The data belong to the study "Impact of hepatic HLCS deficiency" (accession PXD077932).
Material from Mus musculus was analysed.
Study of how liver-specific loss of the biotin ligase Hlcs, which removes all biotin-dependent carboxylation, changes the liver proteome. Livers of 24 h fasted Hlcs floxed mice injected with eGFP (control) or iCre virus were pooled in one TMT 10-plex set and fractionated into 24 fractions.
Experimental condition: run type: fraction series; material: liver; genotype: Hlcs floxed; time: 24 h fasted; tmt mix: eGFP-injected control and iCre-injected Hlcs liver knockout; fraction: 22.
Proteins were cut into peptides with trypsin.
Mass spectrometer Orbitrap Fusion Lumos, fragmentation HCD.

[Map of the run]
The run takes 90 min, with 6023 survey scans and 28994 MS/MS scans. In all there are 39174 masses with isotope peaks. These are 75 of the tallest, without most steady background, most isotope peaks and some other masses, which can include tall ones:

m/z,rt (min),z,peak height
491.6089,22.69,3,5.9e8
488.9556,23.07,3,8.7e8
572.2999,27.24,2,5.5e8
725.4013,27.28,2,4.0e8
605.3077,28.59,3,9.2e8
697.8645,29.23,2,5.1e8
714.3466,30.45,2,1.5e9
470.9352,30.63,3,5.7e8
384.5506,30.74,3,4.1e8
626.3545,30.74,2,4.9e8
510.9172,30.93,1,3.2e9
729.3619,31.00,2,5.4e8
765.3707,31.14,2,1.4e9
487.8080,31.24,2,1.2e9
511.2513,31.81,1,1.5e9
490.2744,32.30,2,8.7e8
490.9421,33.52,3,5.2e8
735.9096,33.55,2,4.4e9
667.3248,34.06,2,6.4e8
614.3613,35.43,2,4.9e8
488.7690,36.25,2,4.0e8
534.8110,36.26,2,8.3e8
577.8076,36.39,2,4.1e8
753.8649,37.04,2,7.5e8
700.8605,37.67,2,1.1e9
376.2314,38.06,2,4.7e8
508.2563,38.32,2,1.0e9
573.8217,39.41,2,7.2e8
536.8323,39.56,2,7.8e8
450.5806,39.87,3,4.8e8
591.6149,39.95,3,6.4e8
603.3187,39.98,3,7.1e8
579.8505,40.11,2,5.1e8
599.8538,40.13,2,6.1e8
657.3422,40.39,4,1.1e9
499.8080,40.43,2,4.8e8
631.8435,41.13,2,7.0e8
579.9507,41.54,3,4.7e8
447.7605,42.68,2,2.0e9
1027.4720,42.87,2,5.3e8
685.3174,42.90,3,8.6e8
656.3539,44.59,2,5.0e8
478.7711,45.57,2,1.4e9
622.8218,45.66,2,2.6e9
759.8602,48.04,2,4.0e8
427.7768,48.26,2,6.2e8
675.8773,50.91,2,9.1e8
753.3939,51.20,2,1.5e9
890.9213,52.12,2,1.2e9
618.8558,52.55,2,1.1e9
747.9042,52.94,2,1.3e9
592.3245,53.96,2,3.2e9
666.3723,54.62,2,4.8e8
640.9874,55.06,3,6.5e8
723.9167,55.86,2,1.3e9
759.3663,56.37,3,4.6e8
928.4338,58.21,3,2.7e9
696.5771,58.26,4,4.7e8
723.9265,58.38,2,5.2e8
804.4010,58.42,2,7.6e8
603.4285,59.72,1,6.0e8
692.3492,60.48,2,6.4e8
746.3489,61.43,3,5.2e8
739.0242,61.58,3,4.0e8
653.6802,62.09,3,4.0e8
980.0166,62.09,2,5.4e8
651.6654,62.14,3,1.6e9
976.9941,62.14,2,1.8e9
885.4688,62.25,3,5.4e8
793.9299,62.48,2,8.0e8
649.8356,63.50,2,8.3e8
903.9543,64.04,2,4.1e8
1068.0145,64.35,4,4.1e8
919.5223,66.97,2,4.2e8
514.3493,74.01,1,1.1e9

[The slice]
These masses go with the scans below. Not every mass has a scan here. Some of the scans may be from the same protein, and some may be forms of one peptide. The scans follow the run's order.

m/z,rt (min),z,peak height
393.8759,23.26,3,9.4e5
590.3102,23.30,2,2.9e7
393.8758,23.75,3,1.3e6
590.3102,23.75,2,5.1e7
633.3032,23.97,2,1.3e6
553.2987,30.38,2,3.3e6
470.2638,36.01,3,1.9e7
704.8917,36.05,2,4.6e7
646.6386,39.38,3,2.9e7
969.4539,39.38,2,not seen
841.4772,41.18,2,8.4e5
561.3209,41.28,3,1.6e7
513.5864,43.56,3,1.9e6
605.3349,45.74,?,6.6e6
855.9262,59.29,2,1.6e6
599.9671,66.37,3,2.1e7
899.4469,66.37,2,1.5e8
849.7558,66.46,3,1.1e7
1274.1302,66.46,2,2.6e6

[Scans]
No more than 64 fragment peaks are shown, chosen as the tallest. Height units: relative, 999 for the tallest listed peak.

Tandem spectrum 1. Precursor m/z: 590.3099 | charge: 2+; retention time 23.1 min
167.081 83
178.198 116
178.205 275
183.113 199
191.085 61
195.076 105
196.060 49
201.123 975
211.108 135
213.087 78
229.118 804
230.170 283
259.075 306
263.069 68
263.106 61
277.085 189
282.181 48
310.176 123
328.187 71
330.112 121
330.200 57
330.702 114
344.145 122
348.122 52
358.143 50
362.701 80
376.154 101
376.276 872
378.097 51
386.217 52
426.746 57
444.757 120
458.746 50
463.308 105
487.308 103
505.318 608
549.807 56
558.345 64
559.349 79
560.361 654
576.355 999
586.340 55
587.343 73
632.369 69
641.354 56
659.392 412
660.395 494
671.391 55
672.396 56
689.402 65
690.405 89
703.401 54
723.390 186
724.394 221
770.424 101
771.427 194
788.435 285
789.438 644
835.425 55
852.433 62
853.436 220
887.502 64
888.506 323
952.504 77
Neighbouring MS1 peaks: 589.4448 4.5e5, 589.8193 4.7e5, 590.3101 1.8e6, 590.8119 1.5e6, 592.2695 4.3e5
Matched peaks:
y1	376.276
y2	505.318
y3	576.355
y4	723.390
y5	852.433
b2	229.118
b3	328.187
y2-18	487.308
y3-18	558.345
y4-64	659.392
y5-64	788.435
y6-64	887.502
b2-18	211.108
b3-18	310.176
a2	201.123
internal EM[+15.9949]A-18	330.112
internal EM[+15.9949]A	348.122
internal VEM[+15.9949]-18	358.143
internal VEM[+15.9949]	376.154
whole tag	230.170
Top candidate: EVVEM[+15.9949]AEK[+229.1629]
Reliability: 99%

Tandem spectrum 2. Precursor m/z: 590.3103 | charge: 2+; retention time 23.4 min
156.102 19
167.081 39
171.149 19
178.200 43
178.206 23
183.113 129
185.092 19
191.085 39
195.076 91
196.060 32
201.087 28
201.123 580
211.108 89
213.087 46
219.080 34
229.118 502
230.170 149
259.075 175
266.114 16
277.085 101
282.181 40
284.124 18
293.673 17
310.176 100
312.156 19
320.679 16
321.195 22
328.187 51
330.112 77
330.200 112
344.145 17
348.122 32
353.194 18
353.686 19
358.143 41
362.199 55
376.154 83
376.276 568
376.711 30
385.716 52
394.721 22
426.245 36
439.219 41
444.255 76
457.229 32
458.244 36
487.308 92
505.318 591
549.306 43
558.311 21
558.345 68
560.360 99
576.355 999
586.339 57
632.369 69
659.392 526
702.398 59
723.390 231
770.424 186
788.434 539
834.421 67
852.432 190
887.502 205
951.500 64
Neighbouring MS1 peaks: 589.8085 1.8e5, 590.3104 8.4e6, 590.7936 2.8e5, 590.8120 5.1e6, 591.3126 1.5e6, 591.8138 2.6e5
Same precursor as scan 1 and at about the same time. The peaks in common include scan 1's b2, b3, y1, y2, y3, y4 and y5.
Matched peaks:
y1	376.276
y2	505.318
y3	576.355
y4	723.390
y4^2	362.199
y5	852.432
y6	951.500
b2	229.118
b3	328.187
b4	457.229
y2-18	487.308
y3-18	558.345
y4-64	659.392
y4-64^2	330.200
y4-18^2	353.194
y4-17^2	353.686
y5-64	788.434
y5-18	834.421
y6-64	887.502
b2-18	211.108
b3-18	310.176
b4-18	439.219
a2	201.123
prec-64^2	558.311
internal M[+15.9949]A-28	191.085
internal AE	201.087
internal M[+15.9949]A	219.080
internal EM[+15.9949]-18	259.075
internal EM[+15.9949]	277.085
internal EM[+15.9949]A-18	330.112
internal EM[+15.9949]A	348.122
internal VEM[+15.9949]-18	358.143
internal VEM[+15.9949]	376.154
whole tag	230.170
Top candidate: EVVEM[+15.9949]AEK[+229.1629]
Reliability: 99%

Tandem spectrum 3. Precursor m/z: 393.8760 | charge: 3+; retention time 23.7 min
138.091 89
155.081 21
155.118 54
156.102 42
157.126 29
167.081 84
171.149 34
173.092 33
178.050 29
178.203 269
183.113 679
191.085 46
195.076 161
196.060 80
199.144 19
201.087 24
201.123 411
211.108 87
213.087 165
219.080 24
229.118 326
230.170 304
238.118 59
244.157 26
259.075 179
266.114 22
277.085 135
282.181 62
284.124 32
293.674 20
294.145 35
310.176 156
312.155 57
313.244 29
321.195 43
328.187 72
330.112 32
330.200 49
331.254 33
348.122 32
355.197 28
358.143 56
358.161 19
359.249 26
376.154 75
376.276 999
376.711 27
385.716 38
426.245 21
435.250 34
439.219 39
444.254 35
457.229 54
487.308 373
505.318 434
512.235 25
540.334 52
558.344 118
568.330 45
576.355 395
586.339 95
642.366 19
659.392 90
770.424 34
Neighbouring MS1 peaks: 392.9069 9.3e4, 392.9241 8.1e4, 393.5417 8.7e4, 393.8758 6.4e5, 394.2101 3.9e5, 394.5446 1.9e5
The same neutral mass as scan 2, at another charge and at about the same time. The peaks in common include that scan's b2, b3, b4, y1, y2 and y3.
Matched peaks:
y1	376.276
y2	505.318
y3	576.355
b2	229.118
b3	328.187
b4	457.229
y1-17	359.249
y2-18	487.308
y2-18^2	244.157
y3-18	558.344
y4-64	659.392
b2-18	211.108
b3-18	310.176
b4-18	439.219
a2	201.123
internal VV-28	171.149
internal AE-28	173.092
internal M[+15.9949]A-28	191.085
internal VV	199.144
internal AE	201.087
internal M[+15.9949]A	219.080
internal EM[+15.9949]-18	259.075
internal EM[+15.9949]	277.085
internal EM[+15.9949]A-18	330.112
internal EM[+15.9949]A	348.122
internal VEM[+15.9949]-18	358.143
internal VEM[+15.9949]	376.154
whole tag	230.170
Top candidate: EVVEM[+15.9949]AEK[+229.1629]
Reliability: 99%

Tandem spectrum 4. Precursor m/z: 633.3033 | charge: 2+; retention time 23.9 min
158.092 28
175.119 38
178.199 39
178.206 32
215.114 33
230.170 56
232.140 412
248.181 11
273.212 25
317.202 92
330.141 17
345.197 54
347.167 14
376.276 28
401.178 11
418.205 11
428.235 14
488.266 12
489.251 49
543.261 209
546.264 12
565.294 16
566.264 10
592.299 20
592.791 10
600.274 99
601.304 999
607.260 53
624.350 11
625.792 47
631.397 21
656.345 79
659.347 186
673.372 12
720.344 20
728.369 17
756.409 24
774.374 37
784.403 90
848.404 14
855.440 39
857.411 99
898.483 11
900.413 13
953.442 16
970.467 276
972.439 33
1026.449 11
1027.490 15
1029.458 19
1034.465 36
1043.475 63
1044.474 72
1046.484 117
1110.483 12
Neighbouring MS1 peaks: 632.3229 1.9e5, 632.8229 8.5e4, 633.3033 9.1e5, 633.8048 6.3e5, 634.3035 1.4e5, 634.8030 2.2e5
Matched peaks:
y1	175.119
y2	232.140
y3	347.167
y4	418.205
y5	546.264
y6	659.347
y7	774.374
b1	345.197
b3	607.260
b4	720.344
b5	848.404
b7	1034.465
y1-17	158.092
y2-17	215.114
y3-17	330.141
y4-17	401.178
y8-64	857.411
b2-64	428.235
b3-64	543.261
b4-64	656.345
b5-64	784.403
b6-64	855.440
b7-64	970.467
b8-64	1027.490
a1	317.202
prec-64^2	601.304
whole tag	230.170
Top candidate: [+229.1629]-DM[+15.9949]DLQADGR
Reliability: 99%

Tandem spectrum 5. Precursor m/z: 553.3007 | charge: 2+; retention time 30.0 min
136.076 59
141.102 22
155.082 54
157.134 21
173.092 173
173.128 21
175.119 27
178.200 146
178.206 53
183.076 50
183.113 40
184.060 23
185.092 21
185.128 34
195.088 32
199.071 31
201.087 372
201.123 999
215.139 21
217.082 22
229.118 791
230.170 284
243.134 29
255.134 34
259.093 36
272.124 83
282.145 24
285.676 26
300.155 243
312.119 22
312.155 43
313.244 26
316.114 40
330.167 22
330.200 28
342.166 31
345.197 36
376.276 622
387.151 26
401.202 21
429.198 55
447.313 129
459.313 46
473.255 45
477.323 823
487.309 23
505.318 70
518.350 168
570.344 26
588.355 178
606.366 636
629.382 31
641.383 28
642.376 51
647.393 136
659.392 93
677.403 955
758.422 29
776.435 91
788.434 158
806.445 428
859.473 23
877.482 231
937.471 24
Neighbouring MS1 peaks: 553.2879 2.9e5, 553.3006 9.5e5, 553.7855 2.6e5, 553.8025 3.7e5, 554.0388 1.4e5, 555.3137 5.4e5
Matched peaks:
y1	376.276
y2	477.323
y3	606.366
y4	677.403
y5	806.445
y6	877.482
b2	229.118
b3	300.155
b4	429.198
y2-18	459.313
y3-18	588.355
y4-18	659.392
y4-18^2	330.200
y5-18	788.434
y6-18	859.473
b3-18	282.145
a2	201.123
a4	401.202
internal LA-28	157.134
internal AE-28	173.092
internal AE-18	183.076
internal LA	185.128
internal AE	201.087
internal AEA	272.124
whole tag	230.170
Top candidate: DLAEAETK[+229.1629]
Reliability: 99%

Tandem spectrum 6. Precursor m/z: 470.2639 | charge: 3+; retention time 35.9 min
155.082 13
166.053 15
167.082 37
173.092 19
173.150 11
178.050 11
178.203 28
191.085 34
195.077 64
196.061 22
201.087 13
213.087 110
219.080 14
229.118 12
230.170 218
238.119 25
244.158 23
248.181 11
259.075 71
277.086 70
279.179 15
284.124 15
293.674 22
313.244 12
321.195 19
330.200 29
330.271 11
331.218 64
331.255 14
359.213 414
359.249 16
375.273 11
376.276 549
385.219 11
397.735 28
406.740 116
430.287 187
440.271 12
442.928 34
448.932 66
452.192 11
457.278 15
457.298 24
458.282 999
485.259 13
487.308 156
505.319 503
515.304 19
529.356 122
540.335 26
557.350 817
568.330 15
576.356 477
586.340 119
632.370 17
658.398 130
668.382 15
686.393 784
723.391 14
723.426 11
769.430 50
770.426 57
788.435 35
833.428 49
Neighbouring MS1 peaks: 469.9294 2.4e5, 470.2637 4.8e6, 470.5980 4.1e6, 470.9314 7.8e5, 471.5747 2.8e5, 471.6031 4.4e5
Relative to scan 3, this peptide measures about 229.16 Da heavier. Recurring here: scan 3's y1, y2 and y3. Shifted by that mass: that scan's b2 to 458.282, b3 to 557.350, b4 to 686.393.
Matched peaks:
y1	376.276
y2	505.319
y3	576.356
y4	723.391
b1	359.213
b2	458.282
b3	557.350
b4	686.393
b5	833.428
y1-17	359.249
y2-18	487.308
y2-18^2	244.158
y5-64	788.435
b2-18	440.271
b4-18	668.382
b5-64	769.430
a1	331.218
a2	430.287
a3	529.356
a4	658.398
prec-64^3	448.932
internal AE-28	173.092
internal M[+15.9949]A-28	191.085
internal AE	201.087
internal M[+15.9949]A	219.080
internal VE	229.118
internal EM[+15.9949]-18	259.075
internal EM[+15.9949]	277.086
whole tag	230.170
Top candidate: [+229.1629]-EVVEM[+15.9949]AEK[+229.1629]
Reliability: 99%

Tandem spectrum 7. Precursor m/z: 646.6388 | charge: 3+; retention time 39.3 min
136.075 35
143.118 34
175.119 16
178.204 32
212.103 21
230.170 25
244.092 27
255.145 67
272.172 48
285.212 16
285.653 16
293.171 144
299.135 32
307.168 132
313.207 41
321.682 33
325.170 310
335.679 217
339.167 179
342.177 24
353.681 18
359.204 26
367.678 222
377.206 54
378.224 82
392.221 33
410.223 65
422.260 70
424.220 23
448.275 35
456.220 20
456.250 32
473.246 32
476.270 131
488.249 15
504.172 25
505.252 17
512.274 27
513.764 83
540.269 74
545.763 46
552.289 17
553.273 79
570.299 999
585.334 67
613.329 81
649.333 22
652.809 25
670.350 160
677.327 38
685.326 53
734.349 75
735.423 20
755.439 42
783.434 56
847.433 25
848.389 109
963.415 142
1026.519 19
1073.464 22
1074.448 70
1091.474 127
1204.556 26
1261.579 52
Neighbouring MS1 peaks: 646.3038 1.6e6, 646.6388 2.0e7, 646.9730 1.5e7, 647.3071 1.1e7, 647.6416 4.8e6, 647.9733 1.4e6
Matched peaks:
y1	175.119
y2	272.172
y3	359.204
y4	473.246
y5	570.299
y5^2	285.653
y6	685.326
y7	848.389
y8	963.415
y9	1091.474
y10	1204.556
y11	1261.579
b1	377.206
b2	540.269
b3	677.327
b3^2	339.167
b4	734.349
b4^2	367.678
b5	847.433
b5^2	424.220
b6^2	488.249
b7^2	545.763
y2-17	255.145
y3-17	342.177
y4-17	456.220
y5-18	552.289
y5-17	553.273
y9-18	1073.464
y9-17	1074.448
b2-64	476.270
b3-64	613.329
b4-64	670.350
b5-64	783.434
b7-64	1026.519
a2	512.274
a3	649.333
internal PN	212.103
internal QD	244.092
internal PNS	299.135
imm(Y)	136.075
whole tag	230.170
Top candidate: [+229.1629]-M[+15.9949]YHGIQDYDPNSPR
Reliability: 99%

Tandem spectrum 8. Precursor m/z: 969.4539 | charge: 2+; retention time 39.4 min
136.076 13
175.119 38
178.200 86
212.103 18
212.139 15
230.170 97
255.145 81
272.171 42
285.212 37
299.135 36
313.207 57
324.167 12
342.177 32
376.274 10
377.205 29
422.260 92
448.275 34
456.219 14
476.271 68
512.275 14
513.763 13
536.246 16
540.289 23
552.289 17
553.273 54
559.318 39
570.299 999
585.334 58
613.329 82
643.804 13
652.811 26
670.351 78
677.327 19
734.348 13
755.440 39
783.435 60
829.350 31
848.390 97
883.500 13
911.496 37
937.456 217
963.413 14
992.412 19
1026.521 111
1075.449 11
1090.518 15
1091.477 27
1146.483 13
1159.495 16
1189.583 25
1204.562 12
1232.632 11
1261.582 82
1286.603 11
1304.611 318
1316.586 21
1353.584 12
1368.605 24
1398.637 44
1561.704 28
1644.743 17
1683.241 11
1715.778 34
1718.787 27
Same neutral mass as scan 7, at another charge and at about the same time. Shared peaks include that scan's y1, y2, y5, y7, y8, y9, y10 and y11.
Matched peaks:
y1	175.119
y2	272.171
y5	570.299
y7	848.390
y8	963.413
y9	1091.477
y10	1204.562
y11	1261.582
y12	1398.637
y13	1561.704
b1	377.205
b3	677.327
b4	734.348
b7	1090.518
b9	1368.605
y2-17	255.145
y3-17	342.177
y4-17	456.219
y5-18	552.289
y5-17	553.273
b2-64	476.271
b3-64	613.329
b4-64	670.351
b5-64	783.435
b6-64	911.496
b7-64	1026.521
b8-64	1189.583
b9-64	1304.611
a2	512.275
prec-64^2	937.456
internal PN	212.103
internal PNS	299.135
imm(Y)	136.076
whole tag	230.170
Top candidate: [+229.1629]-M[+15.9949]YHGIQDYDPNSPR
Reliability: 99%

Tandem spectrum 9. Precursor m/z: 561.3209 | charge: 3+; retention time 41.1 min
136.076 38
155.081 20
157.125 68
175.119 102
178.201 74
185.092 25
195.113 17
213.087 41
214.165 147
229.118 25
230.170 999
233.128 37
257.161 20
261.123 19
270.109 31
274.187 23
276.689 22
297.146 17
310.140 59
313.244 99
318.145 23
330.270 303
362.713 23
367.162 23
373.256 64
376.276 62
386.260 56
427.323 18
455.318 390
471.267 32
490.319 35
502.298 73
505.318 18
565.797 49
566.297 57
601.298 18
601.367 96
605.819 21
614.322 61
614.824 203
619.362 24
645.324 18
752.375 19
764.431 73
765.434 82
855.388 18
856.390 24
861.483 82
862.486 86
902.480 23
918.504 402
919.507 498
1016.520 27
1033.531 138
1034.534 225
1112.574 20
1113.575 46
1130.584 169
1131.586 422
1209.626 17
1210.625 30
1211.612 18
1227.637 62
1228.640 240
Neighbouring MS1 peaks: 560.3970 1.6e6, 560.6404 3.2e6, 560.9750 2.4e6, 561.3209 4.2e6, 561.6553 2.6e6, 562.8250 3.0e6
Matched peaks:
y1	175.119
y2	274.187
y3	373.256
y4	502.298
y5	601.367
y6	764.431
y7	861.483
y8	918.504
y9	1033.531
y10	1130.584
y10^2	565.797
y11	1227.637
y11^2	614.322
b2	455.318
b3^2	276.689
y2-17	257.161
y10-18	1112.574
y11-18	1209.626
a1	330.270
a2	427.323
internal PDG	270.109
internal PPD	310.140
internal GPY	318.145
internal PPDG	367.162
imm(Y)	136.076
whole tag	230.170
y10^2 13C	566.297
y7 13C	862.486
Top candidate: K[+229.1629]PPPDGPYVEVVR
Reliability: 98%

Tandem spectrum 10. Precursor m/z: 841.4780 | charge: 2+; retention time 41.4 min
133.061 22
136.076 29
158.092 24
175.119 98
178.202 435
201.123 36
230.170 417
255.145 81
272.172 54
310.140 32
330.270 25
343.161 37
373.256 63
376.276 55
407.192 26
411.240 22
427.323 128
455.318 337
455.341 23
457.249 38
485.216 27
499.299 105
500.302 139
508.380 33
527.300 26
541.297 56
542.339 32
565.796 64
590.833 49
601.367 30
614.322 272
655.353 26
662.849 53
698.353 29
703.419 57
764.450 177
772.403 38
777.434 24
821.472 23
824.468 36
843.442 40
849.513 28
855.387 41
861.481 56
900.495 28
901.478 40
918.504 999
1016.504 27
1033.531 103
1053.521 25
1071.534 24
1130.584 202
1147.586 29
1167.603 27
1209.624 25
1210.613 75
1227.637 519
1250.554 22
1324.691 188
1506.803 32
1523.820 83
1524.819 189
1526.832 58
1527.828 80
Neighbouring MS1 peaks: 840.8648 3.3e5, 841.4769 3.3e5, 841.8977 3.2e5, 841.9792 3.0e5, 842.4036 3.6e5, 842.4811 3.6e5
The same neutral mass as scan 9, in a different charge state and at about the same time. Recurring here: scan 9's y5, y7, y8, y9, y10, y10^2, y11 and y11^2.
Matched peaks:
y1	175.119
y3	373.256
y5	601.367
y7	861.481
y8	918.504
y9	1033.531
y10	1130.584
y10^2	565.796
y11	1227.637
y11^2	614.322
y12	1324.691
y12^2	662.849
b2	455.318
b5	764.450
b6	821.472
b6^2	411.240
b8^2	541.297
b9^2	590.833
b10^2	655.353
y1-17	158.092
y8-18	900.495
y8-17	901.478
y9-17	1016.504
y11-18	1209.624
y11-17	1210.613
a1	330.270
a2	427.323
internal PPD	310.140
internal PPPD	407.192
imm(Y)	136.076
whole tag	230.170
Top candidate: K[+229.1629]PPPDGPYVEVVR
Reliability: 75%
Alternatives: [+229.1629]-KPPPDGPYVEVVR (prob. 25%)
The site of the modification is ambiguous.

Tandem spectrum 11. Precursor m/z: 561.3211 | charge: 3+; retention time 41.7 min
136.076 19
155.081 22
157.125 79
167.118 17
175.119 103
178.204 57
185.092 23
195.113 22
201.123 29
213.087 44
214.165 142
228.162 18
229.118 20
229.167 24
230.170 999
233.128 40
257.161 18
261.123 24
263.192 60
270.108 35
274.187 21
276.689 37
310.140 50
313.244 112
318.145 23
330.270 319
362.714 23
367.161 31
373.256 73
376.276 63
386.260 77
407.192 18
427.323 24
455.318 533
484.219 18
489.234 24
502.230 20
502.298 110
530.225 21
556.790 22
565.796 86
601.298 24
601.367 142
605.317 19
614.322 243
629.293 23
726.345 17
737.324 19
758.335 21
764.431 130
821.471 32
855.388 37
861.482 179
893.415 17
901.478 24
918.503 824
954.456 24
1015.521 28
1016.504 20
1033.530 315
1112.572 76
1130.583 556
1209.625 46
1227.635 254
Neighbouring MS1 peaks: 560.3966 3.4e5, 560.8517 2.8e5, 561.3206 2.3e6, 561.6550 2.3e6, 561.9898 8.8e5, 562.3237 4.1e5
Same precursor as scan 9. Recurring here: that scan's y6, y7, y8, y9, y10, y10^2, y11 and y11^2.
Matched peaks:
y1	175.119
y2	274.187
y3	373.256
y4	502.298
y5	601.367
y6	764.431
y7	861.482
y8	918.503
y9	1033.530
y10	1130.583
y10^2	565.796
y11	1227.635
y11^2	614.322
b2	455.318
b2^2	228.162
b3^2	276.689
b6	821.471
y2-17	257.161
y8-17	901.478
y9-18	1015.521
y9-17	1016.504
y10-18	1112.572
y10-18^2	556.790
y11-18	1209.625
y11-18^2	605.317
a1	330.270
a2	427.323
internal GP	155.081
internal PP-28	167.118
internal PD-28	185.092
internal PP	195.113
internal VE-28	201.123
internal PD	213.087
internal VE	229.118
internal PY-28	233.128
internal PY	261.123
internal PDG	270.108
internal PPD	310.140
internal GPY	318.145
internal PPDG	367.161
internal PPPD	407.192
internal PYVE	489.234
internal PDGPY	530.225
internal PDGPYV	629.293
imm(Y)	136.076
whole tag	230.170
Top candidate: K[+229.1629]PPPDGPYVEVVR
Reliability: 95%
Alternatives: [+229.1629]-KPPPDGPYVEVVR (prob. 5%)
The site of the modification is ambiguous.

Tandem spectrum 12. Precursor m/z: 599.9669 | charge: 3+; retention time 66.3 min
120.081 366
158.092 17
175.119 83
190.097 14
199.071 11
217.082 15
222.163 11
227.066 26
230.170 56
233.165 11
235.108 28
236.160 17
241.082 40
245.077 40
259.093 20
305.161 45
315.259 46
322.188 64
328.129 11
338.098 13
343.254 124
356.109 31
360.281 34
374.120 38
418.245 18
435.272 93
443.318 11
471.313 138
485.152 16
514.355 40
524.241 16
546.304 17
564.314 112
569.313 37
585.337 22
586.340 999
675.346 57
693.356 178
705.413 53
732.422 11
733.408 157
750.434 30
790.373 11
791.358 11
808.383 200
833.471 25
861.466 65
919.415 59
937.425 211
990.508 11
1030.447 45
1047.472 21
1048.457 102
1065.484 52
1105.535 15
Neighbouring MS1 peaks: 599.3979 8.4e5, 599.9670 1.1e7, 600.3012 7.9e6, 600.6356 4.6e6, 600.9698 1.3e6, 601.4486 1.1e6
Matched peaks:
y1	175.119
y2	322.188
y3	435.272
y4	564.314
y5	693.356
y6	808.383
y7	937.425
y8	1065.484
b1	343.254
b2	471.313
b3	586.340
b4	733.408
b5	861.466
b6	990.508
b7	1105.535
y1-17	158.092
y2-17	305.161
y3-17	418.245
y4-18	546.304
y5-18	675.346
y6-18	790.373
y6-17	791.358
y7-18	919.415
y8-18	1047.472
y8-17	1048.457
y8-18^2	524.241
b3-17	569.313
a1	315.259
a2	443.318
a4	705.413
a5	833.471
internal ED-28	217.082
internal ED-18	227.066
internal EE-18	241.082
internal ED	245.077
internal EE	259.093
internal EDE-18	356.109
internal EDE	374.120
imm(F)	120.081
whole tag	230.170
Top candidate: [+229.1629]-IQDFQEDEELFR
Reliability: 99%

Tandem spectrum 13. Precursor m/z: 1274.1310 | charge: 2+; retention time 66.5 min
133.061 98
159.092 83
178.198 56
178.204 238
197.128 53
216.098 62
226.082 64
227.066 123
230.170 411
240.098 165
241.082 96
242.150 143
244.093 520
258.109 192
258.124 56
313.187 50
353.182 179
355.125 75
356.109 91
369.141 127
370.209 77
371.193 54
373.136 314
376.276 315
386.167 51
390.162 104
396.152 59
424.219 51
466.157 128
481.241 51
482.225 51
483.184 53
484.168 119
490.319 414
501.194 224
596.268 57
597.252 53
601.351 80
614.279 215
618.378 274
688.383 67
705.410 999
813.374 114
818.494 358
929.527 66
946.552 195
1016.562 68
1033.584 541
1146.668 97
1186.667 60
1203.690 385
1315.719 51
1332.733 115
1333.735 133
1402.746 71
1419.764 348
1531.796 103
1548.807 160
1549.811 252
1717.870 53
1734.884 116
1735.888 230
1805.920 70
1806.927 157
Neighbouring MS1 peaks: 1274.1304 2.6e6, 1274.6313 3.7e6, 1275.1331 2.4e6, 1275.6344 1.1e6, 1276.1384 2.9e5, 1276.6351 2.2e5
Matched peaks:
y1	376.276
y2	490.319
y3	618.378
y4	705.410
y5	818.494
y6	946.552
y7	1033.584
y8	1146.668
y9	1203.690
y10	1332.733
y11	1419.764
y12	1548.807
y13	1734.884
y14	1805.920
b2	244.093
b3	373.136
b4	501.194
b5	614.279
b7	813.374
y3-17	601.351
y4-17	688.383
y6-17	929.527
y7-17	1016.562
y9-17	1186.667
y11-17	1402.746
y13-17	1717.870
b2-18	226.082
b2-17	227.066
b3-18	355.125
b3-17	356.109
b4-18	483.184
b4-17	484.168
b5-18	596.268
b5-17	597.252
a2	216.098
internal QE-18	240.098
internal QL	242.150
internal QE	258.109
internal AW	258.124
internal LQA	313.187
internal EQL-18	353.182
internal QLQ	370.209
internal EQL	371.193
internal QEQ	386.167
imm(W)	159.092
whole tag	230.170
y10 13C	1333.735
y12 13C	1549.811
y13 13C	1735.888
Top candidate: DQEQLQAWESEGLSQISQNK[+229.1629]
Reliability: 99%

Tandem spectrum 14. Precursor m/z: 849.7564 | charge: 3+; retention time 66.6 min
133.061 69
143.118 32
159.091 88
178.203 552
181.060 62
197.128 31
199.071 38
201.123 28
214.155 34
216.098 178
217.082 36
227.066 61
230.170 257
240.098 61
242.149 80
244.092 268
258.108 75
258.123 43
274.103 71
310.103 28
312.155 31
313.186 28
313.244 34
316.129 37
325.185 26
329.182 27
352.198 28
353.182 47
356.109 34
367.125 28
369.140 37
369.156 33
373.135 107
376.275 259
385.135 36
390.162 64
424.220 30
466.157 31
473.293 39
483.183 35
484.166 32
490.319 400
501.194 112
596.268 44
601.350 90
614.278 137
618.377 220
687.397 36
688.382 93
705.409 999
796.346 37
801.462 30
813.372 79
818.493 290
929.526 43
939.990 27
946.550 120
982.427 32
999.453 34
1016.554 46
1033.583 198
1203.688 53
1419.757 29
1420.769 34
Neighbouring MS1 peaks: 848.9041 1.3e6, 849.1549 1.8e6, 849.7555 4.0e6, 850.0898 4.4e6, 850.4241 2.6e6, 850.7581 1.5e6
The same neutral mass as scan 13, at another charge and at about the same time. Shared peaks include scan 13's y2, y3, y4, y5, y6, y7, y9 and y11.
Matched peaks:
y1	376.275
y2	490.319
y3	618.377
y4	705.409
y5	818.493
y6	946.550
y7	1033.583
y9	1203.688
y11	1419.757
b2	244.092
b3	373.135
b4	501.194
b5	614.278
b7	813.372
b8	999.453
y2-17	473.293
y3-17	601.350
y4-18	687.397
y4-17	688.382
y5-17	801.462
y6-17	929.526
y7-17	1016.554
b2-17	227.066
b3-17	356.109
b4-18	483.183
b4-17	484.166
b5-18	596.268
b7-17	796.346
b8-17	982.427
a2	216.098
internal ES-18	199.071
internal LS	201.123
internal QL-28	214.155
internal ES	217.082
internal QE-18	240.098
internal QL	242.149
internal QE	258.108
internal AW	258.123
internal SEG	274.103
internal LQA	313.186
internal WE	316.129
internal LSQ	329.182
imm(W)	159.091
whole tag	230.170
y11 13C	1420.769
Top candidate: DQEQLQAWESEGLSQISQNK[+229.1629]
Reliability: 99%

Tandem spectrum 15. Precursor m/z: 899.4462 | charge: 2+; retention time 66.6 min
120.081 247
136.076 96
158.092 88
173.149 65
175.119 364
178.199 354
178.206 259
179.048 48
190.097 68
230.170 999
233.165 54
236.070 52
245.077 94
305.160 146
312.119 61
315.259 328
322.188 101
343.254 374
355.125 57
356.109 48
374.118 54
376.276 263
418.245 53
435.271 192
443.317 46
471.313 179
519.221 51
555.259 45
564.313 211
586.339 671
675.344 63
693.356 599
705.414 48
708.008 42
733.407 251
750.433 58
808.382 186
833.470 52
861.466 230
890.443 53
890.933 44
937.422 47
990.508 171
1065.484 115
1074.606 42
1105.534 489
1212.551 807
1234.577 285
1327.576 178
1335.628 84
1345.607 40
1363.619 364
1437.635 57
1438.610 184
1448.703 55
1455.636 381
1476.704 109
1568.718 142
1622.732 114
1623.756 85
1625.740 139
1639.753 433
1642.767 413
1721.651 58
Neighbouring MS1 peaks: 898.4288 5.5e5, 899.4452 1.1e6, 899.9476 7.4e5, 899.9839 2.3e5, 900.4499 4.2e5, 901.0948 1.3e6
Same neutral mass as scan 12, at another charge and at about the same time. Recurring here: scan 12's y1, y2, y3, y4, y5, y6, y7 and y8.
Matched peaks:
y1	175.119
y2	322.188
y3	435.271
y4	564.313
y5	693.356
y6	808.382
y7	937.422
y8	1065.484
y9	1212.551
y10	1327.576
y11	1455.636
b1	343.254
b2	471.313
b3	586.339
b4	733.407
b5	861.466
b6	990.508
b7	1105.534
b8	1234.577
b9	1363.619
b10	1476.704
y1-17	158.092
y2-17	305.160
y3-17	418.245
y5-18	675.344
y11-18	1437.635
y11-17	1438.610
b9-18	1345.607
a1	315.259
a2	443.317
a4	705.414
a5	833.470
a9	1335.628
a10	1448.703
prec-18^2	890.443
prec-17^2	890.933
internal ED	245.077
internal EDE-18	356.109
internal EDE	374.118
internal QDFQ	519.221
imm(F)	120.081
whole tag	230.170
Top candidate: [+229.1629]-IQDFQEDEELFR
Reliability: 99%

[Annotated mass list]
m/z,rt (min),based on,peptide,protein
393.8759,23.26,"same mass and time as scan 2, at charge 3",EVVEM[+15.9949]AEK[+229.1629],Phyh
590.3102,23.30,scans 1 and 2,EVVEM[+15.9949]AEK[+229.1629],Phyh
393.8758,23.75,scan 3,EVVEM[+15.9949]AEK[+229.1629],Phyh
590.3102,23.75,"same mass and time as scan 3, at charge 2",EVVEM[+15.9949]AEK[+229.1629],Phyh
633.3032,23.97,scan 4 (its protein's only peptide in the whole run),[+229.1629]-DM[+15.9949]DLQADGR,Thbd (rests on one peptide)
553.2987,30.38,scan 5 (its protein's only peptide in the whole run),DLAEAETK[+229.1629],Parp14 (rests on one peptide)
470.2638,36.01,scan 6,[+229.1629]-EVVEM[+15.9949]AEK[+229.1629],Phyh
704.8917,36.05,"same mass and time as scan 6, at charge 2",[+229.1629]-EVVEM[+15.9949]AEK[+229.1629],Phyh
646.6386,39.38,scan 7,[+229.1629]-M[+15.9949]YHGIQDYDPNSPR,Phyh
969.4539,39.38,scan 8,[+229.1629]-M[+15.9949]YHGIQDYDPNSPR,Phyh
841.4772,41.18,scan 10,K[+229.1629]PPPDGPYVEVVR (site uncertain),Gsta4
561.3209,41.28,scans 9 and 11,K[+229.1629]PPPDGPYVEVVR,Gsta4
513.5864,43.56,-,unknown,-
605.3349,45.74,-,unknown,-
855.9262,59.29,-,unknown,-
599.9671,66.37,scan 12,[+229.1629]-IQDFQEDEELFR,Phyh
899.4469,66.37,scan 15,[+229.1629]-IQDFQEDEELFR,Phyh
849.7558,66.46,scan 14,DQEQLQAWESEGLSQISQNK[+229.1629],Uap1
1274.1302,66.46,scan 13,DQEQLQAWESEGLSQISQNK[+229.1629],Uap1

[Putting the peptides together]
- Scans 1, 2, 3, 6, 7, 8, 12 and 15: 3 peptides of Phytanoyl-CoA dioxygenase, peroxisomal (Phyh, O35386). These scans cover residues 121-132, 232-245 and 303-310 of its 338 residues.